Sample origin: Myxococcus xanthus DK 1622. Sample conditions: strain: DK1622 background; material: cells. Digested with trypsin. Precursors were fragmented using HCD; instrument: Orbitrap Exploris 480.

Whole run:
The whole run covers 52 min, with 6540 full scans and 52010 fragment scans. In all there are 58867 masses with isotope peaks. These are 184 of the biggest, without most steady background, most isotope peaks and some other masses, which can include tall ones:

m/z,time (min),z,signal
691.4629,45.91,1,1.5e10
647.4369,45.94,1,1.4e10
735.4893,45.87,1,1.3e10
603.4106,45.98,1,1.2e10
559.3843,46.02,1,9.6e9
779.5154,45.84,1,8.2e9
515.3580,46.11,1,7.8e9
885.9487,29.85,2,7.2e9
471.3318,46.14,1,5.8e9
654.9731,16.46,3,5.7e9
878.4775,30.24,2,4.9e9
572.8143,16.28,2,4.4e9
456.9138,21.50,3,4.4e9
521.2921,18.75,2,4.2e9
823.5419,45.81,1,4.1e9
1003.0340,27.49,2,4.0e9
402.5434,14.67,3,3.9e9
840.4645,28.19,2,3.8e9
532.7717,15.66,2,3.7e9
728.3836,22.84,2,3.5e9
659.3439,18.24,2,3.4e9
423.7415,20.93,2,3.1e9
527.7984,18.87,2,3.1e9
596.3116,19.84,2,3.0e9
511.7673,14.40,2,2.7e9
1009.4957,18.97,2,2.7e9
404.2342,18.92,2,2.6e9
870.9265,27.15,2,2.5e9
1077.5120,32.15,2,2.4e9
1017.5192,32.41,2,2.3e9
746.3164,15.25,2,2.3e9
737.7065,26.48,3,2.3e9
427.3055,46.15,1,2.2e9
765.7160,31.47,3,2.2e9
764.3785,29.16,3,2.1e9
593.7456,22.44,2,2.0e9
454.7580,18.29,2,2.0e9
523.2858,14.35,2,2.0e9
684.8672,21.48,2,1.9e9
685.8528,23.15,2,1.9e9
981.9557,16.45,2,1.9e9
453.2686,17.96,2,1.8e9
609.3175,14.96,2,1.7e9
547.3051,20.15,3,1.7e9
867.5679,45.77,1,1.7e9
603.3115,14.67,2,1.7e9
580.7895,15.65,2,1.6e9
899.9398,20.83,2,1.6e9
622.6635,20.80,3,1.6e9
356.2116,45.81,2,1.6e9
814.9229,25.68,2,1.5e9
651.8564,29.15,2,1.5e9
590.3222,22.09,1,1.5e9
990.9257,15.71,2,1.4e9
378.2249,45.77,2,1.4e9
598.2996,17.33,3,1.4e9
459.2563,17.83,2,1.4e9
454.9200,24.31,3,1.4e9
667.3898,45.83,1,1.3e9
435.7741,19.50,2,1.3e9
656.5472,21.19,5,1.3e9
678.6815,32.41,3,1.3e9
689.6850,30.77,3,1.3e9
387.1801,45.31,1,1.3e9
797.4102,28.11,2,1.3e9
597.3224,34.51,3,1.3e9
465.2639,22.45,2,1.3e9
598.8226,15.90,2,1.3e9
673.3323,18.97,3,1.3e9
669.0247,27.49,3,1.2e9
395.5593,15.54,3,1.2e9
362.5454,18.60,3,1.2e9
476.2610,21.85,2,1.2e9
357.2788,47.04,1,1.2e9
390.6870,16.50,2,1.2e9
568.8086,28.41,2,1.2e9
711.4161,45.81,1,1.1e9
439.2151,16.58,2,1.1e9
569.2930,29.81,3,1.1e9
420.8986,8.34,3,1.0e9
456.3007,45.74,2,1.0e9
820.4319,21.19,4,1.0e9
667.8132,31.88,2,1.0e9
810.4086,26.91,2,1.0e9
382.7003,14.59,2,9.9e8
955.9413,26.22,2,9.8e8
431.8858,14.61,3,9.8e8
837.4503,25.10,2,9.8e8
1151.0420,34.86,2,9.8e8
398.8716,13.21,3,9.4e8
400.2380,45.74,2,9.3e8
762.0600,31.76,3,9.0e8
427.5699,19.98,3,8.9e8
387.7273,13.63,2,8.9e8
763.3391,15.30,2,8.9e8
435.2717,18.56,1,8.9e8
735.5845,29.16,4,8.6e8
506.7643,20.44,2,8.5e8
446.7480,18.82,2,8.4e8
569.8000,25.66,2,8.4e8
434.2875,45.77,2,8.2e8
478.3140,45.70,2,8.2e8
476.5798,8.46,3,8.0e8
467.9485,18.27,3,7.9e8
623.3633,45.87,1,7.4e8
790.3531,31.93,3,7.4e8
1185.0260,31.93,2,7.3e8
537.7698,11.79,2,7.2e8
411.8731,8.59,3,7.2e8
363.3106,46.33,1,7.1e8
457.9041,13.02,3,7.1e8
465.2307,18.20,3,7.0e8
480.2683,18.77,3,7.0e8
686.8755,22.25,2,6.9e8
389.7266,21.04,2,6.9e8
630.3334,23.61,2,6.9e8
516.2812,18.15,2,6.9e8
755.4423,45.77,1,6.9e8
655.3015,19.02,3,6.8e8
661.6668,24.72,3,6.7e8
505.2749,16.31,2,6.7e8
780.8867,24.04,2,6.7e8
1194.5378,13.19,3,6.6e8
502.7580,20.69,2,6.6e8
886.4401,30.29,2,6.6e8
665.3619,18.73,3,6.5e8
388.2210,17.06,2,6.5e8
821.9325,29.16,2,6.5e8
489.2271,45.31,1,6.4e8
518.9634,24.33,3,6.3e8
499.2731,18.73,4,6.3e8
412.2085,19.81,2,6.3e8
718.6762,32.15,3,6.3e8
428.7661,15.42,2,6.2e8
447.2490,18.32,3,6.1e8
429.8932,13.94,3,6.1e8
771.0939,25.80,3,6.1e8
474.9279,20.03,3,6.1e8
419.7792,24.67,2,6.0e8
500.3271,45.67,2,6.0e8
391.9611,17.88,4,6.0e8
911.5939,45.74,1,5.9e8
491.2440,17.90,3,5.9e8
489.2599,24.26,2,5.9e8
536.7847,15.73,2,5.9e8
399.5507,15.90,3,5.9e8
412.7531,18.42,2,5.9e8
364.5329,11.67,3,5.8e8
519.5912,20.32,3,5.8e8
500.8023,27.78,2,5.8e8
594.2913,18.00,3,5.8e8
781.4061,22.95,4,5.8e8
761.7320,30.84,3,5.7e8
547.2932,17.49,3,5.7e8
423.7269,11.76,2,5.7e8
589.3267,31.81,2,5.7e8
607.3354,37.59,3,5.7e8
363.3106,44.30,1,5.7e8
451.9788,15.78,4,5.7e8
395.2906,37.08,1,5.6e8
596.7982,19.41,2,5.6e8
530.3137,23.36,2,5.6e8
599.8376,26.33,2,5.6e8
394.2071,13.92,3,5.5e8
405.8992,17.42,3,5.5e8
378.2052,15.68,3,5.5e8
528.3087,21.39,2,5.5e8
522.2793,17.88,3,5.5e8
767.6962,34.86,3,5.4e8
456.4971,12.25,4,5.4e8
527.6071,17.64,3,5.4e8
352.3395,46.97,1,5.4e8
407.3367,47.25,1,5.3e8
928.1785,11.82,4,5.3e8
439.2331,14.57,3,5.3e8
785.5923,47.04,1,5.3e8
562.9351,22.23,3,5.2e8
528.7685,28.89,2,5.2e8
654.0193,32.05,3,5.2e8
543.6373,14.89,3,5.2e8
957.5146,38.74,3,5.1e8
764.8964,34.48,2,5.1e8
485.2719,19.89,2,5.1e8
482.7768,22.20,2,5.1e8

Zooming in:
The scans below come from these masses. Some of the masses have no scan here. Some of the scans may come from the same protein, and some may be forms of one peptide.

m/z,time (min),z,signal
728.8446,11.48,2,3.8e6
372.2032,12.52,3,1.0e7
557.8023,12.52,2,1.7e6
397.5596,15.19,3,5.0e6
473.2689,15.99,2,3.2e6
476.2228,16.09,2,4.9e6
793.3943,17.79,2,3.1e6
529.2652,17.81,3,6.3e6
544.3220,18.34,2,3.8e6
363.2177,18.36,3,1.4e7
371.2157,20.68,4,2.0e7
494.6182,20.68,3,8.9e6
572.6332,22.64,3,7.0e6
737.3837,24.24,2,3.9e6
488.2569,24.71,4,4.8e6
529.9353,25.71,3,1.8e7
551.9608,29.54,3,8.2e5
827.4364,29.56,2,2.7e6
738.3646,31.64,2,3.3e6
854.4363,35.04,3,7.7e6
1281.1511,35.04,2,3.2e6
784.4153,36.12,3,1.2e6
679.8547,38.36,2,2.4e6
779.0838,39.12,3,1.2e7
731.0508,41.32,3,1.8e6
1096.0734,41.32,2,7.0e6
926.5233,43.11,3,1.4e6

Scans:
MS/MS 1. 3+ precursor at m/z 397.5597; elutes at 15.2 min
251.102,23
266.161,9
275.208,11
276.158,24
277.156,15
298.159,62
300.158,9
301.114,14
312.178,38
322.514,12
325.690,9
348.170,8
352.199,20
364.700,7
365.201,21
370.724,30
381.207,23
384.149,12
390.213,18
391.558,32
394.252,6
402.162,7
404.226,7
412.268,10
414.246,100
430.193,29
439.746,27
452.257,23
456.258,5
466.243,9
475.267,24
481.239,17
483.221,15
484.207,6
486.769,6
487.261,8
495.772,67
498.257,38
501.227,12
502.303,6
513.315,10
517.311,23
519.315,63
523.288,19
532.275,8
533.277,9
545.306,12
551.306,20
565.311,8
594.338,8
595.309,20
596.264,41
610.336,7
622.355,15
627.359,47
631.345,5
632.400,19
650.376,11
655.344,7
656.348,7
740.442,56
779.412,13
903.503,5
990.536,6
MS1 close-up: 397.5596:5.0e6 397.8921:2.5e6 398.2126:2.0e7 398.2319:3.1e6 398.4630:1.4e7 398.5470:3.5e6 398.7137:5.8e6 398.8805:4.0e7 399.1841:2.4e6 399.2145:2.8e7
Peak assignments:
414.246 → y4
551.306 → y5 +H
276.158 → y5^2
650.376 → y6 +V
325.690 → y6^2
779.412 → y7 +E
390.213 → y7^2
439.746 → y8^2 +V
475.267 → y9^2 +A
381.207 → y7-H2O^2
523.288 → b5-H2O
622.355 → b6-H2O
391.558 → p-H2O^3
300.158 → internal AVE
Assignment: QLAVEVHPAAR
ID confidence: secure, 99%
Protein: Lipoprotein LpqB beta-propeller domain-containing protein (MXAN_7009, Q1CWV1)
Probably co-isolated: TVNDAVSYINTHKK [z=4] - y2 275.208, y3 412.268, b4 430.193, y4 513.315, y5 627.359, y6 740.442, y7 903.503, y8 990.536

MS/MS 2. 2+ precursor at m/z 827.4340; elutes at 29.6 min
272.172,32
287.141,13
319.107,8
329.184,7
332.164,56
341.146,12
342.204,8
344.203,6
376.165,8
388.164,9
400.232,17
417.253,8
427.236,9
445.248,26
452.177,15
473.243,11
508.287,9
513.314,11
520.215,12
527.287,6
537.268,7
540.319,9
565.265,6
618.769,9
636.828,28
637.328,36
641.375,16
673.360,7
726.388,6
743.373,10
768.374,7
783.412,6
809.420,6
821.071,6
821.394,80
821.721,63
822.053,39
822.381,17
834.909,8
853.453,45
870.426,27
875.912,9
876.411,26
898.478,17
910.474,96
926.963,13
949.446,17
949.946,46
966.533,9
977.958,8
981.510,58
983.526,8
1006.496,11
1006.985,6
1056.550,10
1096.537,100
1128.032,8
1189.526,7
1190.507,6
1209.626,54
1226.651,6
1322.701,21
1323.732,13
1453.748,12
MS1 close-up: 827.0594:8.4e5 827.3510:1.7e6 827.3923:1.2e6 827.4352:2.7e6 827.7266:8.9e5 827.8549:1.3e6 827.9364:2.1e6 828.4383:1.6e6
Peak assignments:
272.172 → y2 +PR
400.232 → y4 +GA
513.314 → y5 +L
641.375 → y6 +Q
853.453 → y8 +PD
910.474 → y9 +G
981.510 → y10 +A
1096.537 → y11 +D
1209.626 → y12 +L
1322.701 → y13 +L
1453.748 → y14 +M
332.164 → b3 +TVM
445.248 → b4 +L
673.360 → b6 +LD
898.478 → b9 +AGP
540.319 → b5-H2O
726.388 → b7-H2O
783.412 → b8-H2O
417.253 → a4
341.146 → internal PDQ
342.204 → internal LLD
344.203 → internal VML
473.243 → internal MLLD
Assignment: TVMLLDAGPDQLGAPR
ID confidence: secure, 99%
Protein: Lipoprotein LpqB beta-propeller domain-containing protein (MXAN_7009, Q1CWV1)

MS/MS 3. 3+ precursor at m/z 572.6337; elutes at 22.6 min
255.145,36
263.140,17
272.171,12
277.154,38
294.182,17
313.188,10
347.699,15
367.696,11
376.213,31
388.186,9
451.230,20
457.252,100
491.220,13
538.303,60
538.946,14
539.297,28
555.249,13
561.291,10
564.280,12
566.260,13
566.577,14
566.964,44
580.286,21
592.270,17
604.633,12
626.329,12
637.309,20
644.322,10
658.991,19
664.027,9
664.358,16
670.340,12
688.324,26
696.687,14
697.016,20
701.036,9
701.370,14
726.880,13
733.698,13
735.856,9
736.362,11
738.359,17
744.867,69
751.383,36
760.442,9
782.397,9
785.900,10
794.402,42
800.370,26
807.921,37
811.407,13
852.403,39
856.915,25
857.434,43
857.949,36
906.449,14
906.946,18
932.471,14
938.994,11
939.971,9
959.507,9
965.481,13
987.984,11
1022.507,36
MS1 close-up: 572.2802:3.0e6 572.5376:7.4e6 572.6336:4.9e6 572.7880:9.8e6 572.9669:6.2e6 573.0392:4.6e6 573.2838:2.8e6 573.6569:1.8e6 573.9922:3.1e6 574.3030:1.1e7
Peak assignments:
451.230 → y3 +FER
637.309 → y4 +W
738.359 → y5 +T
852.403 → y6 +N
965.481 → y7 +L
1022.507 → y8 +G
580.286 → y9^2 +H
688.324 → y11^2 +SE
744.867 → y12^2 +I
794.402 → y13^2 +V
347.699 → b6^2
376.213 → b7^2 +G
735.856 → y12-H2O^2
367.696 → b7-NH3^2
566.964 → p-NH3^3
736.362 → y12-H2O^2 iso1
Assignment: KVISEHGLNTWFER
ID confidence: secure, 99%
Protein: UDP-N-acetylglucosamine 2-epimerase (MXAN_1101, Q1DDB2)

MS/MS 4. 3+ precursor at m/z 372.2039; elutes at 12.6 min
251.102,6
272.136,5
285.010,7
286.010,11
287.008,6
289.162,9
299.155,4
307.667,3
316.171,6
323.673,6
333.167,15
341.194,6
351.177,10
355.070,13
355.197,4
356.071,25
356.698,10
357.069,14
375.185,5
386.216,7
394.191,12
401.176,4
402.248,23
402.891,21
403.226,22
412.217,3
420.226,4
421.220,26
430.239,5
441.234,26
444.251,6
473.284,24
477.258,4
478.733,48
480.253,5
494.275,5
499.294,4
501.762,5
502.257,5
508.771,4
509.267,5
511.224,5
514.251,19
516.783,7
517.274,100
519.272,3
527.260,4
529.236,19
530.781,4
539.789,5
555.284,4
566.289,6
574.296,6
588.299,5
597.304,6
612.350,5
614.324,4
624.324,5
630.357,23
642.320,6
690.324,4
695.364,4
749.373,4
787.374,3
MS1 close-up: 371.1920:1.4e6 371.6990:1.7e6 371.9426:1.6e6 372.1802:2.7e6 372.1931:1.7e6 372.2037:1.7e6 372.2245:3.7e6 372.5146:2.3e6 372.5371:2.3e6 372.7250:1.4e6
Peak assignments:
289.162 → y2 +NR
402.248 → y3 +L
473.284 → y4 +A
401.176 → b3 +ERD
529.236 → b4 +Q
642.320 → b5 +L
272.136 → y2-NH3
511.224 → b4-H2O
614.324 → a5
Assignment: ERDQLALNR
ID confidence: probable, 90%
Protein: FIST domain protein (MXAN_0734, Q1DEC3)

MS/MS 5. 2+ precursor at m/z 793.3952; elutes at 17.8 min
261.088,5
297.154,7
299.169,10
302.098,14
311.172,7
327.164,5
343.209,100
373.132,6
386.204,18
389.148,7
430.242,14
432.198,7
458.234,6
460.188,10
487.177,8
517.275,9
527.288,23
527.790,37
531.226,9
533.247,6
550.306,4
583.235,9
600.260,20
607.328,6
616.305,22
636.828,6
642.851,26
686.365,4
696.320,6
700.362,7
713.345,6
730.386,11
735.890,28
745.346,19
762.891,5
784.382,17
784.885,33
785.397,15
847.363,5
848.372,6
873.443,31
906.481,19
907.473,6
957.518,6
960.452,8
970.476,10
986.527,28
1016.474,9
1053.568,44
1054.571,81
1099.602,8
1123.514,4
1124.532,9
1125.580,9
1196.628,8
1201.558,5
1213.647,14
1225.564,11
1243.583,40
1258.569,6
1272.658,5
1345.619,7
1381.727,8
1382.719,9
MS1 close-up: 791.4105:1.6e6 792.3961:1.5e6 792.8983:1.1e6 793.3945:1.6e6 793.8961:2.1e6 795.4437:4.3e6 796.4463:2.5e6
Peak assignments:
343.209 → y3 +PAR
458.234 → y4 +D
616.305 → y6 +GT
745.346 → y7 +E
873.443 → y8 +K
986.527 → y9 +L
1099.602 → y10 +L
550.306 → y10^2
1213.647 → y11 +N
607.328 → y11^2
642.851 → y12^2 +A
700.362 → y13^2 +D
735.890 → y14^2 +A
302.098 → b3 +DAD
373.132 → b4 +A
487.177 → b5 +N
600.260 → b6 +L
713.345 → b7 +L
970.476 → b9 +KE
1243.583 → b12 +GTD
1196.628 → y11-NH3
1381.727 → y13-H2O
583.235 → b6-NH3
696.320 → b7-NH3
1225.564 → b12-H2O
784.382 → p-H2O^2
784.885 → p-NH3^2
299.169 → internal ANL
1382.719 → y13-H2O iso1
Assignment: DADANLLKEGTDPAR
ID confidence: secure, 99%
Protein: UDP-N-acetylglucosamine 2-epimerase (MXAN_1101, Q1DDB2)

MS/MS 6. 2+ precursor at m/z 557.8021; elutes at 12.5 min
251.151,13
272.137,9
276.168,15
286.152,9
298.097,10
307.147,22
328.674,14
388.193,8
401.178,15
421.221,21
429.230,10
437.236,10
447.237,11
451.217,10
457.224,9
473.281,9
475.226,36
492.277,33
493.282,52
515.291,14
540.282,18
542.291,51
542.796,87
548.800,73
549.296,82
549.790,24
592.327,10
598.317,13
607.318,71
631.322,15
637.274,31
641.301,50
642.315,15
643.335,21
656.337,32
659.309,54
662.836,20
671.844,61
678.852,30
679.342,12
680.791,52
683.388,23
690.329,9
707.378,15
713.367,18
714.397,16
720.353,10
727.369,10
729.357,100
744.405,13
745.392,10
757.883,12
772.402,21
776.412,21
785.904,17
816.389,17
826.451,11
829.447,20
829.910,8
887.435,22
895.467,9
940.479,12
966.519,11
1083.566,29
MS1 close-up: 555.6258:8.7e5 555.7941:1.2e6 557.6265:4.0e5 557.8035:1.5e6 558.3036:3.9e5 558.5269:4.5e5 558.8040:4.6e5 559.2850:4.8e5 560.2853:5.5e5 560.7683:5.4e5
The same neutral mass as scan 4, in a different charge state and at about the same time. Shared peaks include that scan's b3, b5 and y4.
Peak assignments:
473.281 → y4
829.447 → y7 +DQL
493.282 → y8^2 +R
286.152 → b2 +ER
401.178 → b3 +D
642.315 → b5 +QL
713.367 → b6 +A
826.451 → b7 +L
940.479 → b8 +N
272.137 → y2-NH3
548.800 → p-H2O^2
549.296 → p-NH3^2
Assignment: ERDQLALNR
ID confidence: secure, 99%
Protein: FIST domain protein (MXAN_0734, Q1DEC3)
Probably co-isolated: SRGSSPSLDEETGSRPAPVSGR [z=4] - b4 388.193, b5 475.226, y5 515.291, b7 659.309, y7 683.388

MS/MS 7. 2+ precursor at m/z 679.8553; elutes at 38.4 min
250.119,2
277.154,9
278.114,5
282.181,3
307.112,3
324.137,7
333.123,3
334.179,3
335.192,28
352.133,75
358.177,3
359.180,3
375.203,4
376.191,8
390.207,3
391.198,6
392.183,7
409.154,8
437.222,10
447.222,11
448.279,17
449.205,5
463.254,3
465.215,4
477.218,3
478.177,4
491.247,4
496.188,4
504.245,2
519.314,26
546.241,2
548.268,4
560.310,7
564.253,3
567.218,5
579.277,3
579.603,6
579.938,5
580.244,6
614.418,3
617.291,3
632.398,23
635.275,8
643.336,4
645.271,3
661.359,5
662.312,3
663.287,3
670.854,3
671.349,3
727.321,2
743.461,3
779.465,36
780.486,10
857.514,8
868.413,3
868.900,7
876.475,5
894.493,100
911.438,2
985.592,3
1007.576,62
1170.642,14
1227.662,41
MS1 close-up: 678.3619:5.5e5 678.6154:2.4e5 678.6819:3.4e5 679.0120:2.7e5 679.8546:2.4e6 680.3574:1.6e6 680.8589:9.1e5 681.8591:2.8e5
Peak assignments:
335.192 → y3 +TSK
448.279 → y4 +L
519.314 → y5 +A
632.398 → y6 +L
779.465 → y7 +F
894.493 → y8 +D
1007.576 → y9 +L
1170.642 → y10 +Y
1227.662 → y11 +G
352.133 → b3 +MGY
465.215 → b4 +L
580.244 → b5 +D
911.438 → b8 +FLA
876.475 → y8-H2O
324.137 → a3
437.222 → a4
670.854 → p-H2O^2
277.154 → internal YL
334.179 → internal GYL
392.183 → internal YLD
447.222 → internal DFLA
449.205 → internal GYLD
Assignment: MGYLDFLALTSK
ID confidence: secure, 99%
Protein: UDP-N-acetylglucosamine 2-epimerase (MXAN_1101, Q1DDB2)

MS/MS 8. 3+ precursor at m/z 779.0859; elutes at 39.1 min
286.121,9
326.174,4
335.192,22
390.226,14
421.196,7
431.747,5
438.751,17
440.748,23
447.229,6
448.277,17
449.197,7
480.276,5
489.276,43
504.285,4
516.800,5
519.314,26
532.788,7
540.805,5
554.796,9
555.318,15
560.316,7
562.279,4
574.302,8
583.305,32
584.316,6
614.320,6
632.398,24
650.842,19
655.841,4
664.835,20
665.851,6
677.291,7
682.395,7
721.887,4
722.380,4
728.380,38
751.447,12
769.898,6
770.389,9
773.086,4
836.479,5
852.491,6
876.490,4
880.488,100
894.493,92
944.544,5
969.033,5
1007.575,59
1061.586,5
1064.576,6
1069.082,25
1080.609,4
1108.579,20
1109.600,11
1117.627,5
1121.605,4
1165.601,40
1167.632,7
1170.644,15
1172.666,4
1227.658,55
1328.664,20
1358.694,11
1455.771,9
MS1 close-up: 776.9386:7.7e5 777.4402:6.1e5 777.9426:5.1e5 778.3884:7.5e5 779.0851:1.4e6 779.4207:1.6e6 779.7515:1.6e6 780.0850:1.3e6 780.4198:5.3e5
Compared with scan 7, the neutral mass is about 976.54 Da heavier. Shared peaks include scan 7's y3, y4, y5, y6, y8, y9, y10 and y11. Moved by the same mass: that scan's b3 to 1328.664 (b12 here).
Peak assignments:
335.192 → y3 +TSK
448.277 → y4 +L
519.314 → y5 +A
632.398 → y6 +L
894.493 → y8 +DF
1007.575 → y9 +L
504.285 → y9^2
1170.644 → y10 +Y
1227.658 → y11 +G
1358.694 → y12 +M
1455.771 → y13 +P
728.380 → y13^2
1069.082 → y19^2
555.318 → b5
751.447 → b7 +PV
880.488 → b8 +E
440.748 → b8^2
489.276 → b9^2 +P
1108.579 → b10 +M
554.796 → b10^2
1165.601 → b11 +G
583.305 → b11^2
1328.664 → b12 +Y
664.835 → b12^2
876.490 → y8-H2O
438.751 → y8-H2O^2
431.747 → b8-H2O^2
480.276 → b9-H2O^2
574.302 → b11-H2O^2
770.389 → b14-NH3^2
852.491 → a8
773.086 → p-H2O^3
286.121 → internal PMG
677.291 → internal PMGYLD
Assignment: TPSLRPVEPMGYLDFLALTSK
ID confidence: secure, 99%
Protein: UDP-N-acetylglucosamine 2-epimerase (MXAN_1101, Q1DDB2)

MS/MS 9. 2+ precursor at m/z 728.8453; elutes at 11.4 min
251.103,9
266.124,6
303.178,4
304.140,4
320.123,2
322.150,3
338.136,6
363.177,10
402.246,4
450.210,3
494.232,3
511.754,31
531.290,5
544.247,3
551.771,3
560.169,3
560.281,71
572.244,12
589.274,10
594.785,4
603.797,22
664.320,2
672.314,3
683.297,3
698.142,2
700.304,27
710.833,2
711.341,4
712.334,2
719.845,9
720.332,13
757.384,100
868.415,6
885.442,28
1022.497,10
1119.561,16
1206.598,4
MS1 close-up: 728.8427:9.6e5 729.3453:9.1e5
Peak assignments:
402.246 → y3 +INR
531.290 → y4 +E
757.384 → y6 +PE
885.442 → y7 +Q
1022.497 → y8 +H
511.754 → y8^2
1119.561 → y9 +P
560.281 → y9^2
1206.598 → y10 +S
603.797 → y10^2
251.103 → b2 +SY
338.136 → b3 +S
572.244 → b5 +PH
700.304 → b6 +Q
868.415 → y7-NH3
551.771 → y9-NH3^2
594.785 → y10-H2O^2
320.123 → b3-H2O
672.314 → a6
719.845 → p-H2O^2
720.332 → p-NH3^2
266.124 → internal HQ
304.140 → internal SPH-H2O
322.150 → internal SPH
363.177 → internal PHQ
450.210 → internal SPHQ
589.274 → internal PHQPE
Assignment: SYSPHQPEEINR
ID confidence: secure, 99%
Protein: UDP-N-acetylglucosamine 2-epimerase (MXAN_1101, Q1DDB2)

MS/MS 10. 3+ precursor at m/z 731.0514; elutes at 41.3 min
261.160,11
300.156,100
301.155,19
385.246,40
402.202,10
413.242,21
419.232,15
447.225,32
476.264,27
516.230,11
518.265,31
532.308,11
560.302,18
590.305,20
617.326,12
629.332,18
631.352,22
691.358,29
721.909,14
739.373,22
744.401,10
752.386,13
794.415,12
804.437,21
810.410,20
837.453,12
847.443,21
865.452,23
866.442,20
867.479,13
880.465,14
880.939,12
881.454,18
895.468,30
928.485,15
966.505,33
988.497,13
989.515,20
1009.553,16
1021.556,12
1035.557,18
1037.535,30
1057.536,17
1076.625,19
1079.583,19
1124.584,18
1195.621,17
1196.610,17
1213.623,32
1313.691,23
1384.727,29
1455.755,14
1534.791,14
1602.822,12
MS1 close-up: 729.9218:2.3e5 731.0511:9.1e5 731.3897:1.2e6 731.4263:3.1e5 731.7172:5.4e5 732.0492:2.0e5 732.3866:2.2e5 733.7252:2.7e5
Peak assignments:
447.225 → y5
928.485 → y9
1057.536 → y10 +E
1213.623 → y12 +GV
300.156 → b3 +IAD
413.242 → b4 +L
560.302 → b5 +F
631.352 → b6 +A
865.452 → b8 +SF
1035.557 → b10 +LG
1534.791 → b14
301.155 → y4-H2O
1195.621 → y12-H2O
1196.610 → y12-NH3
1455.755 → y14-H2O
880.939 → y17-H2O^2
881.454 → y17-NH3^2
847.443 → b8-H2O
385.246 → a4
837.453 → a8
419.232 → internal LFAS
Assignment: IADLFASFLGVEDRPIQAASA
ID confidence: secure, 99%
Protein: UDP-N-acetylglucosamine 2-epimerase (MXAN_1101, Q1DDB2)

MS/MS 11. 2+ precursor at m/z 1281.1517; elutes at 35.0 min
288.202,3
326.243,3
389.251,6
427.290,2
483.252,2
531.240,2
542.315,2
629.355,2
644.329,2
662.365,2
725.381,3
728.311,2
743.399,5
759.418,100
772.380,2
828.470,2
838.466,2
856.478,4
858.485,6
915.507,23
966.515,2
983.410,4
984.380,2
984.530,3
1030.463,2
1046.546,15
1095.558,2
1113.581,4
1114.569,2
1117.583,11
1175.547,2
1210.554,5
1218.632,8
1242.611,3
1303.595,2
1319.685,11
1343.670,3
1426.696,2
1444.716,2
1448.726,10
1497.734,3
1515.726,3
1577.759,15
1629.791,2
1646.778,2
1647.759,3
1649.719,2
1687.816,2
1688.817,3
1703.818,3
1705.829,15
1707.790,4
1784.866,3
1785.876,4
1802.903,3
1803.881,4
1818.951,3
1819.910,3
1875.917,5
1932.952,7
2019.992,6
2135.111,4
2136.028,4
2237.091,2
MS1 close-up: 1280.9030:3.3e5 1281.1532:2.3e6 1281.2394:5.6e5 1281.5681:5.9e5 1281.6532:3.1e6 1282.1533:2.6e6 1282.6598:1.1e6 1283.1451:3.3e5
Peak assignments:
288.202 → y2 +LR
389.251 → y3 +T
662.365 → y5 +C(+57.02)L
759.418 → y6 +P
858.485 → y7 +V
915.507 → y8 +G
1046.546 → y9 +M
1117.583 → y10 +A
1218.632 → y11 +T
1319.685 → y12 +T
1448.726 → y13 +E
1577.759 → y14 +E
1705.829 → y15 +Q
1875.917 → y17 +GL
1932.952 → y18 +G
2019.992 → y19 +S
326.243 → b3 +LVL
427.290 → b4 +T
542.315 → b5 +D
629.355 → b6 +S
743.399 → b8 +GG
856.478 → b9 +L
984.530 → b10 +Q
1113.581 → b11 +E
1242.611 → b12 +E
1343.670 → b13 +T
1444.716 → b14 +T
1646.778 → b16 +AM
1703.818 → b17 +G
1802.903 → b18 +V
1687.816 → y15-H2O
1688.817 → y15-NH3
725.381 → b8-H2O
838.466 → b9-H2O
966.515 → b10-H2O
1095.558 → b11-H2O
1426.696 → b14-H2O
1497.734 → b15-H2O
1629.791 → b16-NH3
1784.866 → b18-H2O
1785.876 → b18-NH3
Assignment: LVLTDSGGLQEETTAMGVPC(+57.02)LTLR
ID confidence: secure, 99%
Protein: UDP-N-acetylglucosamine 2-epimerase (MXAN_1101, Q1DDB2)

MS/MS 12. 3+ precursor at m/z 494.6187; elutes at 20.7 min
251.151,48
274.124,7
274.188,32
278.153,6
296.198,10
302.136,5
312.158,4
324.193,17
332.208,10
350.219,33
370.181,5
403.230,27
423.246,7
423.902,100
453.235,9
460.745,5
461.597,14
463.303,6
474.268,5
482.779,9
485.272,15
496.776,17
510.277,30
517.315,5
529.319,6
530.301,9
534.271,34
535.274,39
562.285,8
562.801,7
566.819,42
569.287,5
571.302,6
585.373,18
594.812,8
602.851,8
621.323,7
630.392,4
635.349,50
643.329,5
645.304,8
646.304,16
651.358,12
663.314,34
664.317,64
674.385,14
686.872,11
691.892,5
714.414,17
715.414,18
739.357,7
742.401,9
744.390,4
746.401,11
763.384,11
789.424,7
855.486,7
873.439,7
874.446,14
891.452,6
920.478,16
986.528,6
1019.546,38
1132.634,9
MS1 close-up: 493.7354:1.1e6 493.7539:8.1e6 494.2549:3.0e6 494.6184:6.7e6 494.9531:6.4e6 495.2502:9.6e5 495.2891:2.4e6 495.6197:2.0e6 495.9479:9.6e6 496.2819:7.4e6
Peak assignments:
278.153 → y2 +MK
920.478 → y8
460.745 → y8^2
1019.546 → y9 +V
510.277 → y9^2
1132.634 → y10 +I
566.819 → y10^2
635.349 → y11^2 +H
423.902 → y11^3
691.892 → y12^2 +I
461.597 → y12^3
350.219 → b3 +VIH
463.303 → b4 +I
529.319 → b10^2
602.851 → b11^2 +F
332.208 → b3-H2O
Assignment: VIHIVGARPNFMK
ID confidence: secure, 99%
Protein: UDP-N-acetylglucosamine 2-epimerase (MXAN_1101, Q1DDB2)

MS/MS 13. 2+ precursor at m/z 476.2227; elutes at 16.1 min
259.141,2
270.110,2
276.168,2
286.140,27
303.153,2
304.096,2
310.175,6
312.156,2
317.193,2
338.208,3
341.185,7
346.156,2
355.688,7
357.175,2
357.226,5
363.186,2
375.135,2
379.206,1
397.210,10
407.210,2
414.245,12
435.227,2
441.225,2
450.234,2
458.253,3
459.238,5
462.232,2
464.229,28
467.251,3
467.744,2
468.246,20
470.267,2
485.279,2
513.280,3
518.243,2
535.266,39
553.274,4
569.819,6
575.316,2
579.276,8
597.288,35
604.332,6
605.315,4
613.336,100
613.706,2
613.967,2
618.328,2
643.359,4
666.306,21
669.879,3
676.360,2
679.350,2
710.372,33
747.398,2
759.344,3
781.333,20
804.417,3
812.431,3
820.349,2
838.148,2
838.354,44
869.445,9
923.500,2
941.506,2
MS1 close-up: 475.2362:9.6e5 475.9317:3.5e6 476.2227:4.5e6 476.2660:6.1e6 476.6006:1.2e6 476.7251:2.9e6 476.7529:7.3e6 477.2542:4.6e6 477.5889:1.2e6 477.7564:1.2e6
Peak assignments:
276.168 → y2 +TR
407.210 → y3 +M
464.229 → y4 +G
535.266 → y5 +A
666.306 → y6 +M
781.333 → y7 +D
838.354 → y8 +G
286.140 → b3 +LGD
259.141 → y2-NH3
518.243 → y5-NH3
820.349 → y8-H2O
304.096 → internal GDM
375.135 → internal GDMA
Assignment: LGDMAGMTR
ID confidence: secure, 99%
Protein: FIST domain protein (MXAN_0734, Q1DEC3)
Probably co-isolated: SLSLRPEGTAPAAR [z=3] - y3 317.193, y4 414.245, y5 485.279, y9 869.445, b9 941.506

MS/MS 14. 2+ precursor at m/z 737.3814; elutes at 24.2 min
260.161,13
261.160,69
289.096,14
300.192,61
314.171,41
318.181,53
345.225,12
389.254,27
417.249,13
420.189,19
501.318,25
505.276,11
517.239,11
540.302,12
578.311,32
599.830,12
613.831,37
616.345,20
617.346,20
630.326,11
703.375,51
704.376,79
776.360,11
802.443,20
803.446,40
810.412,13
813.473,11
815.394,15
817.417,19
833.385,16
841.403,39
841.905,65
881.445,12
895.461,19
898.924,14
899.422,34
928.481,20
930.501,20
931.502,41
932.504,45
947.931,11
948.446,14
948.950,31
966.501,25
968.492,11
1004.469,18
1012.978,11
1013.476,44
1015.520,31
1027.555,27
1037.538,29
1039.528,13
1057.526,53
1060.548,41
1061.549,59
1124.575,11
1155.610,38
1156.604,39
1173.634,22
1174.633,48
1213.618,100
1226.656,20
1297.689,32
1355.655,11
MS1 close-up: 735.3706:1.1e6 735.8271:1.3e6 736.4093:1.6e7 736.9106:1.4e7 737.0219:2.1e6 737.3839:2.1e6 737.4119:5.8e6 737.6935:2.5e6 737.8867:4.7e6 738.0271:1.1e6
Against scan 10, this peptide measures about 717.38 Da lighter. The peaks in common include scan 10's y9, y10 and y12. Moved by the same mass: scan 10's b10 to 318.181 (b3 here), b14 to 817.417 (b7 here).
Peak assignments:
928.481 → y9
1057.526 → y10 +E
1156.604 → y11 +V
1213.618 → y12 +G
261.160 → b2 +FL
318.181 → b3 +G
417.249 → b4 +V
817.417 → b7 +EDR
1027.555 → b9 +PI
1155.610 → b10 +Q
578.311 → b10^2
1226.656 → b11 +A
613.831 → b11^2
1297.689 → b12 +A
1039.528 → y10-H2O
505.276 → b9-H2O^2
389.254 → a4
Assignment: FLGVEDRPIQAASA
ID confidence: probable, 90%
Protein: UDP-N-acetylglucosamine 2-epimerase (MXAN_1101, Q1DDB2)

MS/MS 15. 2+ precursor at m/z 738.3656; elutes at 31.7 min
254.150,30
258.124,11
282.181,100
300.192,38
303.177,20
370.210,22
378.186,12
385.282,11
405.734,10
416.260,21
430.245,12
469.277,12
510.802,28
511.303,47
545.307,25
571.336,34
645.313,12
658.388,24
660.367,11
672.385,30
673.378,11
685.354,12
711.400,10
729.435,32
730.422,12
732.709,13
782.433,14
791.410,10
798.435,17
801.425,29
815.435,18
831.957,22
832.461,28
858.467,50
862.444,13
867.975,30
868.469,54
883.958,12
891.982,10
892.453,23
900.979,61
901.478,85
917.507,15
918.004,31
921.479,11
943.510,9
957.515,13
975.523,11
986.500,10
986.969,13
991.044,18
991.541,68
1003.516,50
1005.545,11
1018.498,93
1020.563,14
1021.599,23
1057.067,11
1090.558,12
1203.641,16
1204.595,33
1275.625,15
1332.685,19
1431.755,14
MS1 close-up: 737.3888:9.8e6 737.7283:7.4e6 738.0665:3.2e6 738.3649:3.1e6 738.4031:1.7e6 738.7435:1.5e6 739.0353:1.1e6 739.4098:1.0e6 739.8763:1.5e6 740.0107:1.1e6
Peak assignments:
303.177 → y3 +GAR
416.260 → y4 +L
545.307 → y5 +E
658.388 → y6 +L
729.435 → y7 +A
858.467 → y8 +E
1018.498 → y9 +C(+57.02)
1204.595 → y10 +W
1275.625 → y11 +A
254.150 → b3-H2O
Assignment: LSAWC(+57.02)EALELGAR
ID confidence: secure, 99%
Protein: Lipoprotein LpqB beta-propeller domain-containing protein (MXAN_7009, Q1CWV1)

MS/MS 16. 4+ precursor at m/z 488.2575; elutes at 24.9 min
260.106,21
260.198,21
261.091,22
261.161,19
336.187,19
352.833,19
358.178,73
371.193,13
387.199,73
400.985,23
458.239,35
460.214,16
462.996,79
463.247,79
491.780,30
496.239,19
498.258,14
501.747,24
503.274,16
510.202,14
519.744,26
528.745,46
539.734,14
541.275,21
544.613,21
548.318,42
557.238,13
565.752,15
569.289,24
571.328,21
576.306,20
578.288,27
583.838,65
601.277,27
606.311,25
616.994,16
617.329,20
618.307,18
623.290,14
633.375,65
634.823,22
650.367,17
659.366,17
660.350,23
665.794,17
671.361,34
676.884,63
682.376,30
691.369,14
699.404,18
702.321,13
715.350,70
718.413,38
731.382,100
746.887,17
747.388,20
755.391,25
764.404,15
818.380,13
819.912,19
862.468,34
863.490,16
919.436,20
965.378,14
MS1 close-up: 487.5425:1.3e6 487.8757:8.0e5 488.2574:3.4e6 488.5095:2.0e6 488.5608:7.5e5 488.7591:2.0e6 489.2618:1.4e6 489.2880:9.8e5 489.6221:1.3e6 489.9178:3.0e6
Peak assignments:
496.239 → y4
818.380 → y7 +GQH
919.436 → y8 +T
460.214 → y8^2
528.745 → y9^2 +H
352.833 → y9^3
578.288 → y10^2 +V
634.823 → y11^2 +L
691.369 → y12^2 +I
755.391 → y13^2 +Q
819.912 → y14^2 +E
616.994 → y16^3 +PL
462.996 → y16^4
569.289 → b5
682.376 → b6 +I
659.366 → b12^2
519.744 → y9-H2O^2
746.887 → y13-NH3^2
650.367 → b12-H2O^2
371.193 → internal LEQ
463.247 → y16^4 iso1
617.329 → y16^3 iso1
747.388 → y13-NH3^2 iso1
Assignment: TPLEQILVHTGQHYDAK
ID confidence: secure, 99%
Protein: UDP-N-acetylglucosamine 2-epimerase (MXAN_1101, Q1DDB2)

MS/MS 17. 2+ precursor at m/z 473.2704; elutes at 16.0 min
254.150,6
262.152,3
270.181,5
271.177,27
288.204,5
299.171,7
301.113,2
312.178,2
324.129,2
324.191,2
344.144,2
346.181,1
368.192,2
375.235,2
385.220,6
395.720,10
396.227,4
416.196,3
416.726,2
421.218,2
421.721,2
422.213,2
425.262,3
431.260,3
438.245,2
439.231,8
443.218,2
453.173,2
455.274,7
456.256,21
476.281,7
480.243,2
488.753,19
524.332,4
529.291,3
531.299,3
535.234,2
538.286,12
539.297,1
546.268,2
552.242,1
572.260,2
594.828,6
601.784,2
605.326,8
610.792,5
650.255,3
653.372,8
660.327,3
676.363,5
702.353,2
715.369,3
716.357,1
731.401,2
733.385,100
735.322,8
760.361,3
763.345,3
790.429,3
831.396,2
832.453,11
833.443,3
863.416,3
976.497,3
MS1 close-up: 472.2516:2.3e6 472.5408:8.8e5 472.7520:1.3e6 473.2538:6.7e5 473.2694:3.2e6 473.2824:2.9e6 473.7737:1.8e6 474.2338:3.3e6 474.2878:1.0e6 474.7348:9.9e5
Peak assignments:
262.152 → y2 +SR
375.235 → y3 +L
476.281 → y4 +T
605.326 → y5 +E
676.363 → y6 +A
733.385 → y7 +G
832.453 → y8 +V
416.726 → y8^2
270.181 → b3 +LVG
715.369 → y7-H2O
716.357 → y7-NH3
Assignment: LVGAETLSR
ID confidence: secure, 99%
Protein: Lipoprotein LpqB beta-propeller domain-containing protein (MXAN_7009, Q1CWV1)
Probably co-isolated: EVLVGEHEVLHR [z=3] - y2 312.178, y3 425.262, y4 524.332, y5 653.372, y6 790.429, y8 976.497

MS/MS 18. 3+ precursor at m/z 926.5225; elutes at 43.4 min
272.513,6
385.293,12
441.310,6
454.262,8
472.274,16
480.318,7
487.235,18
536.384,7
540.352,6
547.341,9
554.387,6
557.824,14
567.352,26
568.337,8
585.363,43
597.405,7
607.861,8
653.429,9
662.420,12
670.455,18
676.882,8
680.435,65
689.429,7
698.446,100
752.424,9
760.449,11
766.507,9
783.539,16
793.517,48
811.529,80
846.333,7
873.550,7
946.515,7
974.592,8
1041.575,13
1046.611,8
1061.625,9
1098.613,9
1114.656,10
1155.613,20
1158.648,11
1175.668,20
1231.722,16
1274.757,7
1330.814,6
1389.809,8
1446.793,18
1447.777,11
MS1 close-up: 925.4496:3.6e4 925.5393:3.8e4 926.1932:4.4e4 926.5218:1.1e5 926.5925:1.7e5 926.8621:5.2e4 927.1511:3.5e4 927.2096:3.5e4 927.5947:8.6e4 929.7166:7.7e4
Peak assignments:
547.341 → y5
689.429 → y7 +AA
760.449 → y8 +A
873.550 → y9 +I
974.592 → y10 +T
1061.625 → y11 +S
1175.668 → y12 +N
1446.793 → y15 +GDV
1231.722 → b12
1330.814 → b13 +V
1158.648 → y12-NH3
1114.656 → b11-H2O
557.824 → b11-H2O^2
Assignment: VFLAHPPALVSVVGDVNSTIAAALVTSK at M+1
ID confidence: probable, 90%
Protein: UDP-N-acetylglucosamine 2-epimerase (MXAN_1101, Q1DDB2)

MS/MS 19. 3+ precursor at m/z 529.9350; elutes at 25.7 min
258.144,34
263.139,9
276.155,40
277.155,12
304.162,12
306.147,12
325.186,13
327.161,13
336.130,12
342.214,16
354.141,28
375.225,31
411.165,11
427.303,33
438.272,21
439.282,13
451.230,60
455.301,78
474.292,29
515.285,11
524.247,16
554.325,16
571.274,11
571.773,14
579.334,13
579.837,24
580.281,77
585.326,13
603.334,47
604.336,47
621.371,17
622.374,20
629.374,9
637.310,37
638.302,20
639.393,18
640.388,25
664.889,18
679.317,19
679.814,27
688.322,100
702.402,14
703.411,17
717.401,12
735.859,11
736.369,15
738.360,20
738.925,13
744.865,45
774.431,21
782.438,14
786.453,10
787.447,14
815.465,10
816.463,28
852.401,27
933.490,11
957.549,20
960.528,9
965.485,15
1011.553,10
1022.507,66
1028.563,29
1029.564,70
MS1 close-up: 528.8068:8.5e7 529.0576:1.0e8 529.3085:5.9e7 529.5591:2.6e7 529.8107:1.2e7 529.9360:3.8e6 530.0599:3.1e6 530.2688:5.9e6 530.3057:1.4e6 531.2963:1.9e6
Against scan 3, the neutral mass is about 128.10 Da lighter. The peaks in common include scan 3's y4, y5, y6, y7, y8, y9^2, y11^2 and y12^2.
Peak assignments:
304.162 → y2 +ER
451.230 → y3 +F
637.310 → y4 +W
738.360 → y5 +T
852.401 → y6 +N
965.485 → y7 +L
1022.507 → y8 +G
580.281 → y9^2 +H
688.322 → y11^2 +SE
744.865 → y12^2 +I
571.773 → y9-NH3^2
679.317 → y11-H2O^2
679.814 → y11-NH3^2
735.859 → y12-H2O^2
336.130 → internal SEH-H2O
354.141 → internal SEH
411.165 → internal SEHG
Assignment: VISEHGLNTWFER
ID confidence: secure, 99%
Protein: UDP-N-acetylglucosamine 2-epimerase (MXAN_1101, Q1DDB2)

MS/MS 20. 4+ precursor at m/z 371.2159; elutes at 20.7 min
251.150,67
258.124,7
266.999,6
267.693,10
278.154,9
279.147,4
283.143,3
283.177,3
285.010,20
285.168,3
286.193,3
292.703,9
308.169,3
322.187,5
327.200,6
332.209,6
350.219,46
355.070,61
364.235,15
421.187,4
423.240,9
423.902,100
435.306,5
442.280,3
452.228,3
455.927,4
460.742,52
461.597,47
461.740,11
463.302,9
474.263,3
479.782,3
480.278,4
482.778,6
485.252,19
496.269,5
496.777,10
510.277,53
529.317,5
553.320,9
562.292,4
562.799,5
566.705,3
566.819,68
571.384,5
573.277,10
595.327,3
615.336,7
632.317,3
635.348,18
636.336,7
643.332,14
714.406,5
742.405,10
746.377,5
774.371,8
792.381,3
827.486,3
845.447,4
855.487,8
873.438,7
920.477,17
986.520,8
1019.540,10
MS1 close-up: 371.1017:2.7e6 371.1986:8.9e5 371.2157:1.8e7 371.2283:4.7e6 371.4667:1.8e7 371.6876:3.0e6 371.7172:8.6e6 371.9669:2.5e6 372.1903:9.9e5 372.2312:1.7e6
Same neutral mass as scan 12, in a different charge state and at about the same time. The peaks in common include that scan's y8, y8^2, y9, y9^2, y10^2, y11^2, y11^3 and y12^3.
Peak assignments:
278.154 → y2 +MK
920.477 → y8
460.742 → y8^2
1019.540 → y9 +V
510.277 → y9^2
566.819 → y10^2 +I
635.348 → y11^2 +H
423.902 → y11^3
461.597 → y12^3 +I
350.219 → b3 +VIH
463.302 → b4 +I
529.317 → b10^2
452.228 → y8-NH3^2
332.209 → b3-H2O
435.306 → a4
251.150 → internal IH
285.168 → internal GAR
364.235 → internal IHI
Assignment: VIHIVGARPNFMK
ID confidence: secure, 99%
Protein: UDP-N-acetylglucosamine 2-epimerase (MXAN_1101, Q1DDB2)

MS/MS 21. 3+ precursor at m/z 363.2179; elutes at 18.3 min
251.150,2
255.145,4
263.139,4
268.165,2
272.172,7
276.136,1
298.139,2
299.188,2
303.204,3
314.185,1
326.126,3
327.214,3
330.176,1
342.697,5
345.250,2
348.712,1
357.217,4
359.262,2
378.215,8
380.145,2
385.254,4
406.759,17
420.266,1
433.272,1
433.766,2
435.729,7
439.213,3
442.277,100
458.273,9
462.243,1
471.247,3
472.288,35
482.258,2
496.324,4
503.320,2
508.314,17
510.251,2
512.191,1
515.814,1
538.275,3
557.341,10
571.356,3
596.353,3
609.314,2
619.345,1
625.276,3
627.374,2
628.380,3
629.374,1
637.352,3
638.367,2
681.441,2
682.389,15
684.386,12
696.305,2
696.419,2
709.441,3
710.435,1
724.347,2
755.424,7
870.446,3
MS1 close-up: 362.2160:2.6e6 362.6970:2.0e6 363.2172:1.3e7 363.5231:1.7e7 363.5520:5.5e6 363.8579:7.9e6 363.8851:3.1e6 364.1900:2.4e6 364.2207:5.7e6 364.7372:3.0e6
Peak assignments:
557.341 → y5
406.759 → y7^2 +VR
442.277 → y8^2 +A
515.814 → y9^2 +F
276.136 → b3 +GFA
696.419 → y6-NH3
348.712 → y6-NH3^2
433.272 → y8-H2O^2
433.766 → y8-NH3^2
357.217 → p-H2O^3
327.214 → internal AVR
Assignment: GFAVRPTALR
ID confidence: probable, 90%
Protein: FIST domain protein (MXAN_0734, Q1DEC3)
Probably co-isolated: FADAGMHLVK [z=3] - y3 359.262, y4 496.324, y6 684.386, y7 755.424, y8 870.446

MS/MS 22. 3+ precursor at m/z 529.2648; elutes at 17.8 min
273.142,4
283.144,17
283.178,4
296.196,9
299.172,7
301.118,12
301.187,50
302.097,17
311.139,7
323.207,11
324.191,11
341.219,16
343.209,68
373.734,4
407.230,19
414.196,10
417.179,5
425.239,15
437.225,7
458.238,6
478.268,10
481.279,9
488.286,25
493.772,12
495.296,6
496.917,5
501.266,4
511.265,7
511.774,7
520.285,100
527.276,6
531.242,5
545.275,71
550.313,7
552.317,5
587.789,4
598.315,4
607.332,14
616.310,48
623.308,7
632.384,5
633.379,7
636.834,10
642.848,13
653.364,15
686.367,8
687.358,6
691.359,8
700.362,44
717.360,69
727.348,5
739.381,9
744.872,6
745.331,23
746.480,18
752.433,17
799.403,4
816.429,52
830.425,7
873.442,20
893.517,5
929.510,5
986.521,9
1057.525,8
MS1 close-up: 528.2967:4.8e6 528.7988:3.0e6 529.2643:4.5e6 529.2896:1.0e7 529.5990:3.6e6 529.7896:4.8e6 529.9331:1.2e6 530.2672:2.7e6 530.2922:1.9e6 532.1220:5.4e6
The same neutral mass as scan 5, at another charge and at about the same time. Shared peaks include that scan's y4, y6, y8, y9, y10^2, y11^2, y12^2 and y13^2.
Peak assignments:
343.209 → y3 +PAR
458.238 → y4 +D
616.310 → y6 +GT
873.442 → y8 +KE
437.225 → y8^2
986.521 → y9 +L
493.772 → y9^2
550.313 → y10^2 +L
607.332 → y11^2 +N
642.848 → y12^2 +A
700.362 → y13^2 +D
302.097 → b3 +DAD
727.348 → y7-H2O
598.315 → y11-H2O^2
691.359 → y13-H2O^2
299.172 → internal ANL
414.196 → internal DANL
Assignment: DADANLLKEGTDPAR
ID confidence: secure, 99%
Protein: UDP-N-acetylglucosamine 2-epimerase (MXAN_1101, Q1DDB2)
Probably co-isolated: QLVTAPM(+15.99)PGK [z=2] - y3 301.187, b3 341.219, y5 545.275, y7 717.360, y8 816.429, y9 929.510

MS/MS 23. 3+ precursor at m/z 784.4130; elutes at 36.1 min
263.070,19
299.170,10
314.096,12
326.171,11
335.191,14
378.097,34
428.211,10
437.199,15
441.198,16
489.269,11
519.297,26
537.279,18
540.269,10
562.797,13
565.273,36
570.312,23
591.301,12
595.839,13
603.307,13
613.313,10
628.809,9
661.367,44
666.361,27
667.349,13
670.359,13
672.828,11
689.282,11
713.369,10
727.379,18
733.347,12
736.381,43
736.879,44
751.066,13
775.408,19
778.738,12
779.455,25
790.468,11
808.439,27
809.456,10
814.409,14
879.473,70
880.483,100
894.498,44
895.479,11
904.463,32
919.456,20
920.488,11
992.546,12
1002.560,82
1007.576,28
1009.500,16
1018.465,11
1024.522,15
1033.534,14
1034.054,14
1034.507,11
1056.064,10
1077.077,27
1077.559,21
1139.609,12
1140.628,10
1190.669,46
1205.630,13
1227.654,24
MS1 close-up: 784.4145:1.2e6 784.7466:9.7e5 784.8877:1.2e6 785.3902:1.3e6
Relative to scan 8, this peptide measures about 15.98 Da heavier. Recurring here: that scan's b8, b9^2, y3, y8, y9 and y11. Moved by the same mass, divided by the ion's charge: scan 8's b10^2 to 562.797, b11^2 to 591.301, b12^2 to 672.828, y13^2 to 736.381, y19^2 to 1077.077.
Peak assignments:
335.191 → y3 +TSK
779.455 → y7
894.498 → y8 +D
1007.576 → y9 +L
1227.654 → y11 +GY
736.381 → y13^2 +PM(+15.99)
1033.534 → y18^2
1077.077 → y19^2 +S
880.483 → b8
489.269 → b9^2 +P
562.797 → b10^2 +M(+15.99)
591.301 → b11^2 +G
672.828 → b12^2 +Y
727.379 → y13-H2O^2
778.738 → p-NH3^3
326.171 → internal PVE
736.879 → y13^2 iso1
Assignment: TPSLRPVEPM(+15.99)GYLDFLALTSK
ID confidence: secure, 99%
Protein: UDP-N-acetylglucosamine 2-epimerase (MXAN_1101, Q1DDB2)

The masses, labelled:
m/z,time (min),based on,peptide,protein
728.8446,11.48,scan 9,SYSPHQPEEINR,UDP-N-acetylglucosamine 2-epimerase (Q1DDB2)
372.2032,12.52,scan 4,ERDQLALNR,FIST domain protein (Q1DEC3)
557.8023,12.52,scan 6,ERDQLALNR,FIST domain protein (Q1DEC3)
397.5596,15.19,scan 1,QLAVEVHPAAR,Lipoprotein LpqB beta-propeller domain-containing protein (Q1CWV1)
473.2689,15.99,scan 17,LVGAETLSR,Lipoprotein LpqB beta-propeller domain-containing protein (Q1CWV1)
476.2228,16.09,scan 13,LGDMAGMTR,FIST domain protein (Q1DEC3)
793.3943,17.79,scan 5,DADANLLKEGTDPAR,UDP-N-acetylglucosamine 2-epimerase (Q1DDB2)
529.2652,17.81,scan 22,DADANLLKEGTDPAR,UDP-N-acetylglucosamine 2-epimerase (Q1DDB2)
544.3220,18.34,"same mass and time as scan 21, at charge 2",GFAVRPTALR,FIST domain protein (Q1DEC3)
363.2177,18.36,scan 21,GFAVRPTALR,FIST domain protein (Q1DEC3)
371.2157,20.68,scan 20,VIHIVGARPNFMK,UDP-N-acetylglucosamine 2-epimerase (Q1DDB2)
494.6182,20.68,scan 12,VIHIVGARPNFMK,UDP-N-acetylglucosamine 2-epimerase (Q1DDB2)
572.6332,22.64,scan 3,KVISEHGLNTWFER,UDP-N-acetylglucosamine 2-epimerase (Q1DDB2)
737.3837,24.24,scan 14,FLGVEDRPIQAASA,UDP-N-acetylglucosamine 2-epimerase (Q1DDB2)
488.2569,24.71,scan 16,TPLEQILVHTGQHYDAK,UDP-N-acetylglucosamine 2-epimerase (Q1DDB2)
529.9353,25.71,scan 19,VISEHGLNTWFER,UDP-N-acetylglucosamine 2-epimerase (Q1DDB2)
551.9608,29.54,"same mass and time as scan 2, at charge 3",TVMLLDAGPDQLGAPR,Lipoprotein LpqB beta-propeller domain-containing protein (Q1CWV1)
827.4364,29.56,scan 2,TVMLLDAGPDQLGAPR,Lipoprotein LpqB beta-propeller domain-containing protein (Q1CWV1)
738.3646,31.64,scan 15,LSAWC(+57.02)EALELGAR,Lipoprotein LpqB beta-propeller domain-containing protein (Q1CWV1)
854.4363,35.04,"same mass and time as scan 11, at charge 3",LVLTDSGGLQEETTAMGVPC(+57.02)LTLR,UDP-N-acetylglucosamine 2-epimerase (Q1DDB2)
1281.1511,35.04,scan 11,LVLTDSGGLQEETTAMGVPC(+57.02)LTLR,UDP-N-acetylglucosamine 2-epimerase (Q1DDB2)
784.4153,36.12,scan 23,TPSLRPVEPM(+15.99)GYLDFLALTSK,UDP-N-acetylglucosamine 2-epimerase (Q1DDB2)
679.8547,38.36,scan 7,MGYLDFLALTSK,UDP-N-acetylglucosamine 2-epimerase (Q1DDB2)
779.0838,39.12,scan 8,TPSLRPVEPMGYLDFLALTSK,UDP-N-acetylglucosamine 2-epimerase (Q1DDB2)
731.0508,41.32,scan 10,IADLFASFLGVEDRPIQAASA,UDP-N-acetylglucosamine 2-epimerase (Q1DDB2)
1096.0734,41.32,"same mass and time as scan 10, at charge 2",IADLFASFLGVEDRPIQAASA,UDP-N-acetylglucosamine 2-epimerase (Q1DDB2)
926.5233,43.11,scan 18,VFLAHPPALVSVVGDVNSTIAAALVTSK at M+1,UDP-N-acetylglucosamine 2-epimerase (Q1DDB2)

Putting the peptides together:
- Scans 1, 2, 15 and 17: 4 peptides of Lipoprotein LpqB beta-propeller domain-containing protein (MXAN_7009, Q1CWV1). These scans cover residues 106-121, 181-193, 208-216 and 229-239 of its 608 residues.
- Scans 3, 5, 7, 8, 9, 10, 11, 12, 14, 16, 18, 19, 20, 22 and 23: 12 peptides of UDP-N-acetylglucosamine 2-epimerase (MXAN_1101, Q1DDB2). These scans cover residues 4-16, 28-44, 83-110, 124-135, 151-165, 243-277, 280-303 and 356-376 of its 376 residues.
- Scans 4, 6, 13 and 21: 3 peptides of FIST domain protein (MXAN_0734, Q1DEC3). These scans cover residues 37-45, 253-262 and 298-306 of its 381 residues.